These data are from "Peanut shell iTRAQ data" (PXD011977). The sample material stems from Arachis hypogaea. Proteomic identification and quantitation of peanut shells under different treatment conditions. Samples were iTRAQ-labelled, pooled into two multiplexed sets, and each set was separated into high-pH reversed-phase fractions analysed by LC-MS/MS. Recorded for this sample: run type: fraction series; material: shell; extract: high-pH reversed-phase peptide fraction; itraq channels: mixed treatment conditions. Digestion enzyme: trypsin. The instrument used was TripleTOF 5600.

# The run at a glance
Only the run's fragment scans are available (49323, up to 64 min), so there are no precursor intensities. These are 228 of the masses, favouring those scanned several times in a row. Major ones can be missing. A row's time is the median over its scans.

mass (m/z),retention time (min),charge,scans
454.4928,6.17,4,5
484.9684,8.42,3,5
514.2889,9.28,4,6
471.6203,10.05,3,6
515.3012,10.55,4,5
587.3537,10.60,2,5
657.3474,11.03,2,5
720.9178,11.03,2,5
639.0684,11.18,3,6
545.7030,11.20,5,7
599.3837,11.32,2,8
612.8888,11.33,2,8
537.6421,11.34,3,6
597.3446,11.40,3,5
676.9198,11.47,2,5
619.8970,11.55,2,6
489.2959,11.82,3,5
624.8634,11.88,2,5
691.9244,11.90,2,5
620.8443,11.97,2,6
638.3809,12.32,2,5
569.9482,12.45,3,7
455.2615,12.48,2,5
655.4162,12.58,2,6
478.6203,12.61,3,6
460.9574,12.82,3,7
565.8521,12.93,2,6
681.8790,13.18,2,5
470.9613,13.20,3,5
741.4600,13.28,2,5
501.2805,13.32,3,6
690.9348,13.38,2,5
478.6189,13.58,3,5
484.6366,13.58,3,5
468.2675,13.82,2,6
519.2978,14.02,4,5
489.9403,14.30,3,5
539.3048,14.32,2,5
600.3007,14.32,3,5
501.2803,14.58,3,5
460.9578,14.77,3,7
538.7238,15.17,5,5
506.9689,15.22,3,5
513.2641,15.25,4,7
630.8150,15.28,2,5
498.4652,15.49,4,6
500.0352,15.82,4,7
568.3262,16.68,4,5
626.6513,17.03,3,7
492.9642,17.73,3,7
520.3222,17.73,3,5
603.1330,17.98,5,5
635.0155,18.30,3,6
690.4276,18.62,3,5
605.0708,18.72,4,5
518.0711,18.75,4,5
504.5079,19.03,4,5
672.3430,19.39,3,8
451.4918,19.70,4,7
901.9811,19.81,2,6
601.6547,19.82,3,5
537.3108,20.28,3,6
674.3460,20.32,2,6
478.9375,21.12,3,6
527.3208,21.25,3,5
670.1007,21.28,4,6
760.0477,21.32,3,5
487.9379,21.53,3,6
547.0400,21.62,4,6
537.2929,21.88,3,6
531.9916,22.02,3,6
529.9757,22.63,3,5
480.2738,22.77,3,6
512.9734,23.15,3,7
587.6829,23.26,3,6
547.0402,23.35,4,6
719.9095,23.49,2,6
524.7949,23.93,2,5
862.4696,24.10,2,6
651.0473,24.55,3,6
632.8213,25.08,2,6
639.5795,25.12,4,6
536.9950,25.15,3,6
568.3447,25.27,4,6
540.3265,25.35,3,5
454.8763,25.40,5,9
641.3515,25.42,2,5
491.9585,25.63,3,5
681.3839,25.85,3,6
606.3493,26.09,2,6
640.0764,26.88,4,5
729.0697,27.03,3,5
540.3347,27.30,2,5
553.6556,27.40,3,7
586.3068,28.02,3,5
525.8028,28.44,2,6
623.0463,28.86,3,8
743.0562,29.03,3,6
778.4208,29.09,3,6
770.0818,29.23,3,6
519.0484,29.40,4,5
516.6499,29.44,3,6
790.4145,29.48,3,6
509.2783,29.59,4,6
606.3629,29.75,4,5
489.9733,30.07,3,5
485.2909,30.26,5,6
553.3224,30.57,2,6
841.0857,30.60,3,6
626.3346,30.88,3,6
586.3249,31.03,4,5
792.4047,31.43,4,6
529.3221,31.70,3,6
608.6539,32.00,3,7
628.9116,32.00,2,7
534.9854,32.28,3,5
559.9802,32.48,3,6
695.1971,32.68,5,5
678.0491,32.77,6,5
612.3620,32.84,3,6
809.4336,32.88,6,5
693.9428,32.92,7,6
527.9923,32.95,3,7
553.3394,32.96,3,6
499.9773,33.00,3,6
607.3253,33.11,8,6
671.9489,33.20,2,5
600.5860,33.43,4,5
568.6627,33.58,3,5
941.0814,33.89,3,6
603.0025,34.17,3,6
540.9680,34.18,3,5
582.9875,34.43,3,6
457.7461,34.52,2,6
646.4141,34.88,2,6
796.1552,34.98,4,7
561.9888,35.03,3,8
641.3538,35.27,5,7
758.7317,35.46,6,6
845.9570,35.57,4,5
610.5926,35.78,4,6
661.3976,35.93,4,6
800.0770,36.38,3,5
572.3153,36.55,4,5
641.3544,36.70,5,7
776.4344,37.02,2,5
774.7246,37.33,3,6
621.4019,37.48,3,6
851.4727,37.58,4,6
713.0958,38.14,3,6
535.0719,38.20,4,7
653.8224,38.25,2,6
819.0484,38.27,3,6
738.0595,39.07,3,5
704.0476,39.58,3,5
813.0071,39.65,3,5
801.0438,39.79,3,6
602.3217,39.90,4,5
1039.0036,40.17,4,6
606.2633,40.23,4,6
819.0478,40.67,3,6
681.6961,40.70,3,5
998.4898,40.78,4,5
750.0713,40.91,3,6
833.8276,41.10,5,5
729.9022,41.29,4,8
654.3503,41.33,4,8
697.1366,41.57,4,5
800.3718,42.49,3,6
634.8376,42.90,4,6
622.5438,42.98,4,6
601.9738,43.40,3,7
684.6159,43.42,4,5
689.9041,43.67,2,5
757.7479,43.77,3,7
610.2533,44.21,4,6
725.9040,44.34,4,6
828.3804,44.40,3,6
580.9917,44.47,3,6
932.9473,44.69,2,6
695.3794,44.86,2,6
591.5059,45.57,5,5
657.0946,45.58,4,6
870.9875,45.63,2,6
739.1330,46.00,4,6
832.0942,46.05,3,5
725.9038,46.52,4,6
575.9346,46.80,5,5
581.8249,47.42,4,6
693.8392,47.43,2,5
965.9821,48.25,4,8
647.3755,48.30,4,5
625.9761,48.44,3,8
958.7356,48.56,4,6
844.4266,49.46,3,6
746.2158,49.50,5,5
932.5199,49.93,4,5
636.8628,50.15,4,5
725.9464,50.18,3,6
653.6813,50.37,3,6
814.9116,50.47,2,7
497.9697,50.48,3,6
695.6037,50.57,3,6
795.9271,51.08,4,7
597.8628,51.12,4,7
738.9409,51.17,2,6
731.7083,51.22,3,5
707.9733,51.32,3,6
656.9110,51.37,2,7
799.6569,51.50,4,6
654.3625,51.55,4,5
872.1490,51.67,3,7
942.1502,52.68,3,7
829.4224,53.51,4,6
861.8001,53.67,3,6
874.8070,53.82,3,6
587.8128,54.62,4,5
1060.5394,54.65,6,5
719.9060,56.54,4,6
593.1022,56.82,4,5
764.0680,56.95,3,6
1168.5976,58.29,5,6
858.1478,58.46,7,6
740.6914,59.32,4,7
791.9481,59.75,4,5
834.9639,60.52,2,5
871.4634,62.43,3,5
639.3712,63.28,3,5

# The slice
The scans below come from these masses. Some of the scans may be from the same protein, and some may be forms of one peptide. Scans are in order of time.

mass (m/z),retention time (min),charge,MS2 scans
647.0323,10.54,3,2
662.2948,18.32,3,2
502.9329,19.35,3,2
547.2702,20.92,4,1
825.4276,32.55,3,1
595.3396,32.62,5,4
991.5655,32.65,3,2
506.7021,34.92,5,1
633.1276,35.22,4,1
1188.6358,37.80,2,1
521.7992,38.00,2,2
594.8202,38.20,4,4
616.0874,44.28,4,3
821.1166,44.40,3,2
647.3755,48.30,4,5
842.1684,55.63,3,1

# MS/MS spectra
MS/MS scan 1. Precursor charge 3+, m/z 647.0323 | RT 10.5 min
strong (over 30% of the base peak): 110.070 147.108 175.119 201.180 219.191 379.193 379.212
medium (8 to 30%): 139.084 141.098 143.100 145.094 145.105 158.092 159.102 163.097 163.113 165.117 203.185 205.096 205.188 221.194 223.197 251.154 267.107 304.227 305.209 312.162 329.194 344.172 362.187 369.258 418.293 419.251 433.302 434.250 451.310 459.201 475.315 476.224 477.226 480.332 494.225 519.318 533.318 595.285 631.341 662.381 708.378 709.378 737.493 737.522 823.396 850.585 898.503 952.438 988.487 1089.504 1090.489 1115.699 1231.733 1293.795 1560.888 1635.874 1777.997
Ions assigned: 110.070 imm. H; 158.092 y1-17; 175.119 y1; 362.187 y3-17; 369.258 b1^2+; 379.212 y3; 476.224 y4-18; 595.285 y5; 708.378 y6; 737.522 b1; 823.396 y7; 850.585 b2; 952.438 y8; 1089.504 y9; 1231.733 b5; 1560.888 b8
Peptide call: [+304.2054]-K[+304.2054]LHEDLTN[+0.9840]GFR (prob. 0.98)

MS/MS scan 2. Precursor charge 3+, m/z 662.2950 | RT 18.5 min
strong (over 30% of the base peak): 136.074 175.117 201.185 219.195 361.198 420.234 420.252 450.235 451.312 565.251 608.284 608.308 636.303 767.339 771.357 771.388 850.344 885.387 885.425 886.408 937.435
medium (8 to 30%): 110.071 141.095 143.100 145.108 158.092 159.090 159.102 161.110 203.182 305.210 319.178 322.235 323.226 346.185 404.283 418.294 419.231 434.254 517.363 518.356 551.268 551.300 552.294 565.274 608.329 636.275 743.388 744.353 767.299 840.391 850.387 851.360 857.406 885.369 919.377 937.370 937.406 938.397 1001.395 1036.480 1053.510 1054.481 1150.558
Ions assigned: 136.074 imm. Y; 158.092 y1-17; 175.117 y1; 305.210 whole tag; 420.234 b1; 450.235 y4; 565.251 y5; 608.308 b3; 636.303 y6; 767.339 y7; 771.357 b4; 857.406 a5; 885.425 b5; 937.406 y9-64; 1001.395 y9; 1053.510 b7-18; 1054.481 b7-17
Peptide call: [+304.2054]-DMGYNVSM[+15.9949]MADSTSR (prob. 0.95); else [+304.2054]-DMGYNVSMM[+15.9949]ADSTSR (prob. 0.05)
The doubt is over which residue is modified.

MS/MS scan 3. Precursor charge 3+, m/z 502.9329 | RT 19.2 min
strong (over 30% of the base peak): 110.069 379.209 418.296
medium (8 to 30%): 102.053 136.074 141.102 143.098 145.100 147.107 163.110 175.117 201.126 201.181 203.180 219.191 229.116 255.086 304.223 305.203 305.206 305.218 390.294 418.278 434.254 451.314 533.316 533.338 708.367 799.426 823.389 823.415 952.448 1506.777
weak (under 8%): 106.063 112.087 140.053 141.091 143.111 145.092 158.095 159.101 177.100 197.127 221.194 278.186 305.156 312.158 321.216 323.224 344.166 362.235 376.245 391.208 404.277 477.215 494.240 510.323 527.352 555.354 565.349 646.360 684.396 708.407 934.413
Relative to scan 1, the neutral mass is about 432.30 Da lighter. The peaks in common include scan 1's y1, y3, y6, y7 and y8. Moved by the same mass: scan 1's b2 to 418.296 (b1 here), b5 to 799.426 (b4 here).
Ions assigned: 110.069 imm. H; 112.087 imm. R-17; 158.095 y1-17; 175.117 y1; 229.116 internal DL; 278.186 b2^2+; 305.156 y2-17; 379.209 y3; 390.294 a1; 391.208 b4-18^2+; 418.296 b1; 477.215 y4-17; 494.240 y4; 527.352 a2; 555.354 b2; 684.396 b3; 708.367 y6; 799.426 b4; 823.389 y7; 934.413 y8-18; 952.448 y8; 1506.777 p
Peptide call: [+304.2054]-LHEDLTN[+0.9840]GFR (prob. 0.99)

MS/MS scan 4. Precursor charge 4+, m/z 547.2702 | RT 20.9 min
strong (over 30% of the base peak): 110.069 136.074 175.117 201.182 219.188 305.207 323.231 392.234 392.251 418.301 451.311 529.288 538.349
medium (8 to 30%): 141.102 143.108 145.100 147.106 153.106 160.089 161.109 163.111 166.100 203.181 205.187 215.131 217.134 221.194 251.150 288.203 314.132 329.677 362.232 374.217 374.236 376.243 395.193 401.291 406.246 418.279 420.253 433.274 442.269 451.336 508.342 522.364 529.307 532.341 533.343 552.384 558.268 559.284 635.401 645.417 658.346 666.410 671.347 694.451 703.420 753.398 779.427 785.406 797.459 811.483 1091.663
Ions assigned: 110.069 imm. H; 175.117 y1; 288.203 y2; 329.677 b3^2+; 392.251 b1; 395.193 b4^2+; 401.291 y3; 529.307 b2; 538.349 y4; 658.346 b3; 666.410 y5; 797.459 y6
Peptide call: [+304.2054]-SHEMLENEDMQHLLR (prob. 0.99)

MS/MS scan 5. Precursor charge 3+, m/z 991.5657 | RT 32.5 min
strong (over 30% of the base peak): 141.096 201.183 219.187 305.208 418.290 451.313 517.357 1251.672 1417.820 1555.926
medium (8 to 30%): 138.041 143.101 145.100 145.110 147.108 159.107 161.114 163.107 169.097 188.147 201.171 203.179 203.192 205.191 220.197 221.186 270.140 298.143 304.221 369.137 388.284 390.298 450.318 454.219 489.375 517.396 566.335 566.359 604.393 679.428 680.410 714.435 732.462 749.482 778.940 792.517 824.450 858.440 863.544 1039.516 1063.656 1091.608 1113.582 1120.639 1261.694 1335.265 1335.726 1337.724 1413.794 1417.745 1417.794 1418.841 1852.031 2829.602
Ions assigned: 305.208 whole tag; 390.298 a1; 418.290 b1; 451.313 y1; 489.375 a2; 517.357 b2; 566.335 y2; 604.393 b3; 679.428 y3; 714.435 b4-18; 732.462 b4; 792.517 y4; 863.544 y5; 1120.639 y8; 1261.694 b18^2+; 1417.794 y11
Peptide call: [+304.2054]-LVSQK[+304.2054]FEDPAEGEAALIDK[+304.2054] (prob. 0.99)

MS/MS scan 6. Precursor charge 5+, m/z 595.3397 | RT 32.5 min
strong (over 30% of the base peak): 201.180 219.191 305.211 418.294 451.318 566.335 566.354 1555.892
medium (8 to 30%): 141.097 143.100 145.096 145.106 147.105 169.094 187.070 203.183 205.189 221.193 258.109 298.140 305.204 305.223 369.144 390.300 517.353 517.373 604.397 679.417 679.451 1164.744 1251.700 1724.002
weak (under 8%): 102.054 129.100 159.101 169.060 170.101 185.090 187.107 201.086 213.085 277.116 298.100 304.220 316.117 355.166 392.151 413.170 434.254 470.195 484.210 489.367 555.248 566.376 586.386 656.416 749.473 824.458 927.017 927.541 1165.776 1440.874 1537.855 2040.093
The same neutral mass as scan 5, at another charge and at about the same time. The peaks in common include that scan's b1, b3, y1 and y3.
Ions assigned: 102.054 imm. E; 169.060 internal EG-18; 187.070 internal EG; 187.107 internal VS; 201.086 internal AE; 213.085 internal DP; 258.109 internal AEG; 277.116 internal FE; 298.140 internal PAE; 305.211 whole tag; 316.117 internal EGE; 390.300 a1; 413.170 internal EDPA; 418.294 b1; 451.318 y1; 489.367 a2; 517.373 b2; 566.354 y2; 586.386 b3-18; 604.397 b3; 656.416 b6^2+; 679.417 y3; 927.017 b11^2+; 1164.744 b5; 1440.874 b7; 1537.855 b8-18; 1555.892 b8; 1724.002 b10
Peptide call: [+304.2054]-LVSQK[+304.2054]FEDPAEGEAALIDK[+304.2054] (prob. 0.99)

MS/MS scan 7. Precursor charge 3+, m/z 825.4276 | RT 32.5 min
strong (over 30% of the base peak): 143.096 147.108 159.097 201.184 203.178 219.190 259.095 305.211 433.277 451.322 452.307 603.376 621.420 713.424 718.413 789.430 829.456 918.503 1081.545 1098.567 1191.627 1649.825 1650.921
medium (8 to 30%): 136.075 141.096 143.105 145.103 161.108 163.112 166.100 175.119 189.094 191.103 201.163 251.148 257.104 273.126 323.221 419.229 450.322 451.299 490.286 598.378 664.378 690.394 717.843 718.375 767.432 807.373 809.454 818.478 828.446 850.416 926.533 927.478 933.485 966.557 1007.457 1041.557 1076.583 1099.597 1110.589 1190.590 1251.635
Ions assigned: 305.211 whole tag; 433.277 b2; 451.322 y1; 490.286 b3; 598.378 y2; 603.376 b4; 713.424 y3; 718.413 b5; 789.430 b6; 828.446 y4; 829.456 y4 isotope; 1041.557 y6; 1081.545 y7-17; 1098.567 y7; 1190.590 b10
Peptide call: [+304.2054]-GAGLDAETGNWGNVDDFK[+304.2054] (prob. 0.90)

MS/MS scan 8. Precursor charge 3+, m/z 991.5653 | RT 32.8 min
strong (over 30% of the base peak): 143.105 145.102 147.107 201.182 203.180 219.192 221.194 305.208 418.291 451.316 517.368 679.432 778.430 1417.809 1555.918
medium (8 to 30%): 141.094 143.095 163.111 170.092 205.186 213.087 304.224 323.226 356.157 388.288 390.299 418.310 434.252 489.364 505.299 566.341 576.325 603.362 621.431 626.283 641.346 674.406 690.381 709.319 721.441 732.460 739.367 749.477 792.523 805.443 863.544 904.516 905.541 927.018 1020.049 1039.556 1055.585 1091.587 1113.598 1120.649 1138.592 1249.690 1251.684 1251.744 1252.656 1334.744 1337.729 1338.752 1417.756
The same precursor as scan 5 and at about the same time. The peaks in common include scan 5's b4, y1, y2, y3, y4, y5, y8 and y11.
Ions assigned: 390.299 a1; 418.291 b1; 451.316 y1; 489.364 a2; 517.368 b2; 566.341 y2; 679.432 y3; 732.460 b4; 792.523 y4; 863.544 y5; 927.018 b11^2+; 1020.049 b13^2+; 1055.585 b14^2+; 1120.649 y8; 1249.690 y9; 1252.656 b18-18^2+; 1417.809 y11; 1555.918 b8
Peptide call: [+304.2054]-LVSQK[+304.2054]FEDPAEGEAALIDK[+304.2054] (prob. 0.99)

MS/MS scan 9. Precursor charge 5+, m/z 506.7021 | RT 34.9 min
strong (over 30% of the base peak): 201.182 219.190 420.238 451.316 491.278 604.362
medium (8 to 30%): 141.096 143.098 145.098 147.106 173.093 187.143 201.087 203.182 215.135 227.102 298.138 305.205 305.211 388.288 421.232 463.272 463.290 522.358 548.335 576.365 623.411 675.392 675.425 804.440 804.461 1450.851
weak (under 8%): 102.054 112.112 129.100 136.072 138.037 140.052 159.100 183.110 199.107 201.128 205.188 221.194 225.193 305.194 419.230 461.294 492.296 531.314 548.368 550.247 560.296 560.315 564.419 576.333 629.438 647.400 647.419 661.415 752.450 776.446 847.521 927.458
Ions assigned: 102.054 imm. E; 145.098 internal TA-28; 173.093 internal TA; 201.087 internal AE; 305.211 whole tag; 420.238 b1; 451.316 y1; 463.290 a2; 491.278 b2; 522.358 y2; 548.335 internal DK[+304.2054]; 576.365 a3; 604.362 b3; 623.411 y3; 647.400 a4; 675.392 b4; 752.450 y4; 776.446 a5; 804.440 b5; 847.521 y5-18; 1450.851 b8
Peptide call: [+304.2054]-DALAEVDK[+304.2054]ITLETAK[+304.2054] (prob. 0.99)

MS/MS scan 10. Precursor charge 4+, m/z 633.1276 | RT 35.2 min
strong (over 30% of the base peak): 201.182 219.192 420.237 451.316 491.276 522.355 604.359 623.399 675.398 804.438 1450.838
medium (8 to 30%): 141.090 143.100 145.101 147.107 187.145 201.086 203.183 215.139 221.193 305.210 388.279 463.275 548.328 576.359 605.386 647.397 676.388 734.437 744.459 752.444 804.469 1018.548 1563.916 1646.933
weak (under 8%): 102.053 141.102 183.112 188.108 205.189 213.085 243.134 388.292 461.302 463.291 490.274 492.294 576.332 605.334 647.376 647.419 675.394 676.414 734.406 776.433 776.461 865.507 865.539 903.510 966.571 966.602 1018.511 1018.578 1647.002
Same neutral mass as scan 9, in a different charge state and at about the same time. Shared peaks include scan 9's b3, b4, b5, b8, y1, y2, y3 and y4.
Ions assigned: 187.145 internal IT-28; 201.086 internal AE; 215.139 internal IT; 243.134 internal LE; 305.210 whole tag; 420.237 b1; 451.316 y1; 463.275 a2; 491.276 b2; 522.355 y2; 576.359 a3; 604.359 b3; 605.386 y3-18; 623.399 y3; 647.397 a4; 675.398 b4; 734.437 y4-18; 752.444 y4; 804.438 b5; 865.539 y5; 903.510 b6; 966.571 y6; 1018.548 b7; 1450.838 b8; 1563.916 b9; 1646.933 b10-18
Peptide call: [+304.2054]-DALAEVDK[+304.2054]ITLETAK[+304.2054] (prob. 0.99)

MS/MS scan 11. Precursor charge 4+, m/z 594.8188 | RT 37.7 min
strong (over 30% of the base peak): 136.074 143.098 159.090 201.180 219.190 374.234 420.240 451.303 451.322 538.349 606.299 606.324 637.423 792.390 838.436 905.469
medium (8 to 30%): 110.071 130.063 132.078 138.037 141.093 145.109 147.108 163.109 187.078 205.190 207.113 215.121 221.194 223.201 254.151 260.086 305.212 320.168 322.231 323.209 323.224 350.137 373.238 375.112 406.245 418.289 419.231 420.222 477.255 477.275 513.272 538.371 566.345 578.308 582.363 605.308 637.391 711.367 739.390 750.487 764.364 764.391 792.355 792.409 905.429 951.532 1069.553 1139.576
Ions assigned: 136.074 imm. Y; 159.090 imm. W; 305.212 whole tag; 350.137 internal YAD; 420.240 b1; 451.322 y1; 477.255 b2; 538.349 y2; 578.308 a3; 606.299 b3; 637.423 y3; 764.391 a4; 792.390 b4; 905.469 b5; 1139.576 b7
Peptide call: [+304.2054]-DGEWLYADSDGIIVSK[+304.2054] (prob. 0.99)

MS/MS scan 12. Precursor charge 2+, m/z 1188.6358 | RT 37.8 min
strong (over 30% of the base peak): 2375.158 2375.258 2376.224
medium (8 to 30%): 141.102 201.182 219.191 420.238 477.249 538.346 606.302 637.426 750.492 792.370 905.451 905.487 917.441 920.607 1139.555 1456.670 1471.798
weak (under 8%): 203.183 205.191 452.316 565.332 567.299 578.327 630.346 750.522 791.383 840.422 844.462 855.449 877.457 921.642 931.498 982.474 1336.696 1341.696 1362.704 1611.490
The same neutral mass as scan 11, in a different charge state and at about the same time. Recurring here: scan 11's b1, b3, b5, b7, y2 and y3.
Ions assigned: 420.238 b1; 538.346 y2; 606.302 b3; 637.426 y3; 750.492 y4; 792.370 b4; 877.457 y13-17^2+; 905.451 b5; 920.607 y6; 1139.555 b7; 1456.670 b10; 1471.798 y11
Peptide call: [+304.2054]-DGEWLYADSDGIIVSK[+304.2054] (prob. 0.99)

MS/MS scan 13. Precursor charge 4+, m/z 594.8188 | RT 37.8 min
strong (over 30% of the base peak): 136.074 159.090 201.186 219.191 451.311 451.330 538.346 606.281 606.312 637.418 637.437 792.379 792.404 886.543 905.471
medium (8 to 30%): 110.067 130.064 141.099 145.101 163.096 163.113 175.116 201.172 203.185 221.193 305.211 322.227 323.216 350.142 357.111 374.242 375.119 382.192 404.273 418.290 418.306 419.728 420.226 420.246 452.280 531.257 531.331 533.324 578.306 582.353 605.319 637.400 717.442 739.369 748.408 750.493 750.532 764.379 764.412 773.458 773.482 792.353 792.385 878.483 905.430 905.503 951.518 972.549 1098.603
The same precursor as scan 11 and at about the same time. Shared peaks include that scan's b1, b3, b4, b5, y1, y2 and y3.
Ions assigned: 136.074 imm. Y; 159.090 imm. W; 305.211 whole tag; 420.246 b1; 451.311 y1; 538.346 y2; 578.306 a3; 606.312 b3; 637.418 y3; 750.493 y4; 792.385 b4; 905.471 b5
Peptide call: [+304.2054]-DGEWLYADSDGIIVSK[+304.2054] (prob. 0.99)

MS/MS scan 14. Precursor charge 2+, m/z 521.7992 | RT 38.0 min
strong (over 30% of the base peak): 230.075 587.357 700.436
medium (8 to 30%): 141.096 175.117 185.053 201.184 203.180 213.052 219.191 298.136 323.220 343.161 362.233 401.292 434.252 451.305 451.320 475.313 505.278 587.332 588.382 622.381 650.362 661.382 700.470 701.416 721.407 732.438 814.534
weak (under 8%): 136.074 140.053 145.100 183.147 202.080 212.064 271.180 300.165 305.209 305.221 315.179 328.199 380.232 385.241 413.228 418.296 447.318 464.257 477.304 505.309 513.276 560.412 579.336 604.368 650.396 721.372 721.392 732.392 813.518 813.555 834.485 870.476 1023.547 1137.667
Ions assigned: 175.117 y1; 202.080 a2; 212.064 b2-18; 213.052 b2-17; 230.075 b2; 271.180 y2-17; 343.161 b3; 401.292 y3; 513.276 b5; 587.357 y5; 700.436 y6; 813.518 y7
Peptide call: DNLIGEIIR (prob. 0.99)

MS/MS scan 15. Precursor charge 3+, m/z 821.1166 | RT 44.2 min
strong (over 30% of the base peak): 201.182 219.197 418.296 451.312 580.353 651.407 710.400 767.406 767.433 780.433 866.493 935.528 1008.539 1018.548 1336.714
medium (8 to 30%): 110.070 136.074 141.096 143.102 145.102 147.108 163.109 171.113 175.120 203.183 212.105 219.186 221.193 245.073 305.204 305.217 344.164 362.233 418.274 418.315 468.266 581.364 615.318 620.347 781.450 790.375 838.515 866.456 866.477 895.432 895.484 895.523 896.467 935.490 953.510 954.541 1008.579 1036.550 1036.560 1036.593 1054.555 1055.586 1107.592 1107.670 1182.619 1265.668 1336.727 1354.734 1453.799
Ions assigned: 136.074 imm. Y; 171.113 internal AV; 418.296 b1; 451.312 y1; 580.353 y2; 581.364 b2; 651.407 y3; 710.400 b3; 767.433 b4; 780.433 y4; 866.493 b5; 895.484 y5; 935.528 b6-18; 953.510 b6; 1008.539 y6; 1036.560 b7-18; 1054.555 b7; 1107.592 b8-18; 1182.619 b9; 1265.668 b10-18; 1336.714 b11-18; 1336.727 y10; 1354.734 b11; 1453.799 b12
Peptide call: [+304.2054]-LYEGVSTAGTAVLDEAEK[+304.2054] (prob. 0.99)

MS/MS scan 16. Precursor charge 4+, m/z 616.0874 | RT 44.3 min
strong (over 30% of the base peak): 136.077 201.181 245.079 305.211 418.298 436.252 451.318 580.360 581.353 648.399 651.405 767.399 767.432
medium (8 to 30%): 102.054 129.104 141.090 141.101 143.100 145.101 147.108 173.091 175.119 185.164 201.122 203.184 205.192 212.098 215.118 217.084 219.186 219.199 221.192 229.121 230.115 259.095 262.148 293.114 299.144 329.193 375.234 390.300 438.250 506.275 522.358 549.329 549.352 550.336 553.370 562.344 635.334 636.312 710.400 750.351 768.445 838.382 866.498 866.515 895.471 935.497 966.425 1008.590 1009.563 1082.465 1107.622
Same neutral mass as scan 15, in a different charge state and at about the same time. Recurring here: scan 15's b2, b3, b4, b5, y1, y2, y3 and y5.
Ions assigned: 136.077 imm. Y; 230.115 internal TAG; 305.211 whole tag; 390.300 a1; 418.298 b1; 451.318 y1; 553.370 a2; 562.344 y2-18; 580.360 y2; 581.353 b2; 651.405 y3; 710.400 b3; 767.432 b4; 866.498 b5; 895.471 y5; 935.497 b6-18; 1107.622 y7
Peptide call: [+304.2054]-LYEGVSTAGTAVLDEAEK[+304.2054] (prob. 0.99)

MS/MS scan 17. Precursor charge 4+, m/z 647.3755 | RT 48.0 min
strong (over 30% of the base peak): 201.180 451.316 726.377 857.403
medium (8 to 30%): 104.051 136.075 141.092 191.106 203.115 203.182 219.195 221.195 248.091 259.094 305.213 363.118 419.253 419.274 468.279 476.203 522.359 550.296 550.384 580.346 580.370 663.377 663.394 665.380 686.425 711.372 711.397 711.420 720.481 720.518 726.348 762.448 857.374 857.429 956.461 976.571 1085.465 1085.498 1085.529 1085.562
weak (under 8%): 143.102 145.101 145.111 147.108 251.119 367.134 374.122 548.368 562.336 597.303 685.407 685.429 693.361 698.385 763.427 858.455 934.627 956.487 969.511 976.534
Ions assigned: 104.051 imm. M; 305.213 whole tag; 419.253 b1; 451.316 y1; 550.296 b2; 550.384 y2; 663.377 b3; 720.481 y4; 762.448 b4; 934.627 y6; 976.534 b6
Peptide call: [+304.2054]-NMIVVDVGGGTGFTTLGIVK[+304.2054] (prob. 0.90)

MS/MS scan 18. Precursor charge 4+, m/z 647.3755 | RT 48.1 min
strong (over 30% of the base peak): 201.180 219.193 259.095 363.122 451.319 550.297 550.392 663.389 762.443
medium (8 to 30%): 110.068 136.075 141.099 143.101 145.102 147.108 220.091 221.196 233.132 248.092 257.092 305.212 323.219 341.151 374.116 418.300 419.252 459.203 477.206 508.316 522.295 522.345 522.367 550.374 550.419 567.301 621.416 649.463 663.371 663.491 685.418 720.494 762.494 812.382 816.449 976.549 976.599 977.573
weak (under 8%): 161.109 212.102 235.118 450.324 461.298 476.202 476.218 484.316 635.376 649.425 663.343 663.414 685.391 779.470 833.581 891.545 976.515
Same precursor as scan 17 and at about the same time. The peaks in common include scan 17's b1, b2, b3, b4, b6, y1, y2 and y4.
Ions assigned: 305.212 whole tag; 419.252 b1; 451.319 y1; 522.295 a2; 550.297 b2; 550.392 y2; 635.376 a3; 663.371 b3; 720.494 y4; 762.443 b4; 833.581 y5; 976.549 b6
Peptide call: [+304.2054]-NMIVVDVGGGTGFTTLGIVK[+304.2054] (prob. 0.90)

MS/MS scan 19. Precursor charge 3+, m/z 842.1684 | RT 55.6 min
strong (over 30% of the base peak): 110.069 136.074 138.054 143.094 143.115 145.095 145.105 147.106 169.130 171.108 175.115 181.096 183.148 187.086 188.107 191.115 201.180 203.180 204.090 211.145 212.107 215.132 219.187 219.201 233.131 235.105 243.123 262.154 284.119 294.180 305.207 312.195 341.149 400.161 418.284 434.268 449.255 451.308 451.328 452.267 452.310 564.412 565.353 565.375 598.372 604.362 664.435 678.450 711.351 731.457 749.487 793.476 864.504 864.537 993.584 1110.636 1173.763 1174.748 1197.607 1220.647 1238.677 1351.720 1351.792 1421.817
Ions assigned: 294.180 internal PLT-18; 312.195 internal PLT; 565.353 y2; 565.375 b2; 664.435 b3; 678.450 y3; 749.487 y4; 793.476 b4; 864.504 b5; 1173.763 y8; 1220.647 b9-18; 1238.677 b9; 1351.720 b10
Peptide call: [+304.2054]-FLVEAESTGIPLTLALNK[+304.2054] (prob. 0.99)

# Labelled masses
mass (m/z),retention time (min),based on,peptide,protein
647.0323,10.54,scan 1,[+304.2054]-K[+304.2054]LHEDLTN[+0.9840]GFR,V-type proton ATPase catalytic subunit A (A0A445DLJ6)
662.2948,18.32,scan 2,[+304.2054]-DMGYNVSM[+15.9949]MADSTSR (site uncertain),V-type proton ATPase catalytic subunit A (A0A445DLJ6)
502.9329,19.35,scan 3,[+304.2054]-LHEDLTN[+0.9840]GFR,V-type proton ATPase catalytic subunit A (A0A445DLJ6)
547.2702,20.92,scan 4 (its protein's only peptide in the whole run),[+304.2054]-SHEMLENEDMQHLLR,Calmodulin-binding protein 60 B (A0A445AV84) (rests on one peptide)
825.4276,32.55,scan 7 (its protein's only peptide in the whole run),[+304.2054]-GAGLDAETGNWGNVDDFK[+304.2054],C-CAP/cofactor C-like domain-containing protein (A0A444ZTJ8) (rests on one peptide)
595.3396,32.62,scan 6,[+304.2054]-LVSQK[+304.2054]FEDPAEGEAALIDK[+304.2054],V-type proton ATPase catalytic subunit A (A0A445DLJ6)
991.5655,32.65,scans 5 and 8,[+304.2054]-LVSQK[+304.2054]FEDPAEGEAALIDK[+304.2054],V-type proton ATPase catalytic subunit A (A0A445DLJ6)
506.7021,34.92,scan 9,[+304.2054]-DALAEVDK[+304.2054]ITLETAK[+304.2054],V-type proton ATPase catalytic subunit A (A0A445DLJ6)
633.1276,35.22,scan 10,[+304.2054]-DALAEVDK[+304.2054]ITLETAK[+304.2054],V-type proton ATPase catalytic subunit A (A0A445DLJ6)
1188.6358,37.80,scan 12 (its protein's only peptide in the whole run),[+304.2054]-DGEWLYADSDGIIVSK[+304.2054],4-hydroxy-4-methyl-2-oxoglutarate aldolase (A0A445BAZ4) (rests on one peptide)
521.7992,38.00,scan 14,DNLIGEIIR,V-type proton ATPase catalytic subunit A (A0A445DLJ6)
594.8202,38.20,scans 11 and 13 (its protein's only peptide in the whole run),[+304.2054]-DGEWLYADSDGIIVSK[+304.2054],4-hydroxy-4-methyl-2-oxoglutarate aldolase (A0A445BAZ4) (rests on one peptide)
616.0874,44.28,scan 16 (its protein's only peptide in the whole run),[+304.2054]-LYEGVSTAGTAVLDEAEK[+304.2054],Allene oxide synthase (A0A445E3T0) (rests on one peptide)
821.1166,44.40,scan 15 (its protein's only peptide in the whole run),[+304.2054]-LYEGVSTAGTAVLDEAEK[+304.2054],Allene oxide synthase (A0A445E3T0) (rests on one peptide)
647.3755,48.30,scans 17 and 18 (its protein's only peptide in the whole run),[+304.2054]-NMIVVDVGGGTGFTTLGIVK[+304.2054],mpbqmt-2 (rests on one peptide)
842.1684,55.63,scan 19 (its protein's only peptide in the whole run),[+304.2054]-FLVEAESTGIPLTLALNK[+304.2054],EngC GTPase domain-containing protein (A0A444WZT1) (rests on one peptide)

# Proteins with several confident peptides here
- Scans 1, 2, 3, 5, 6, 8, 9, 10 and 14: 6 peptides of V-type proton ATPase catalytic subunit A (Ahy_A04g021649, A0A445DLJ6). These scans cover residues 135-143, 426-440, 586-600, 669-687 and 690-700 of its 707 residues.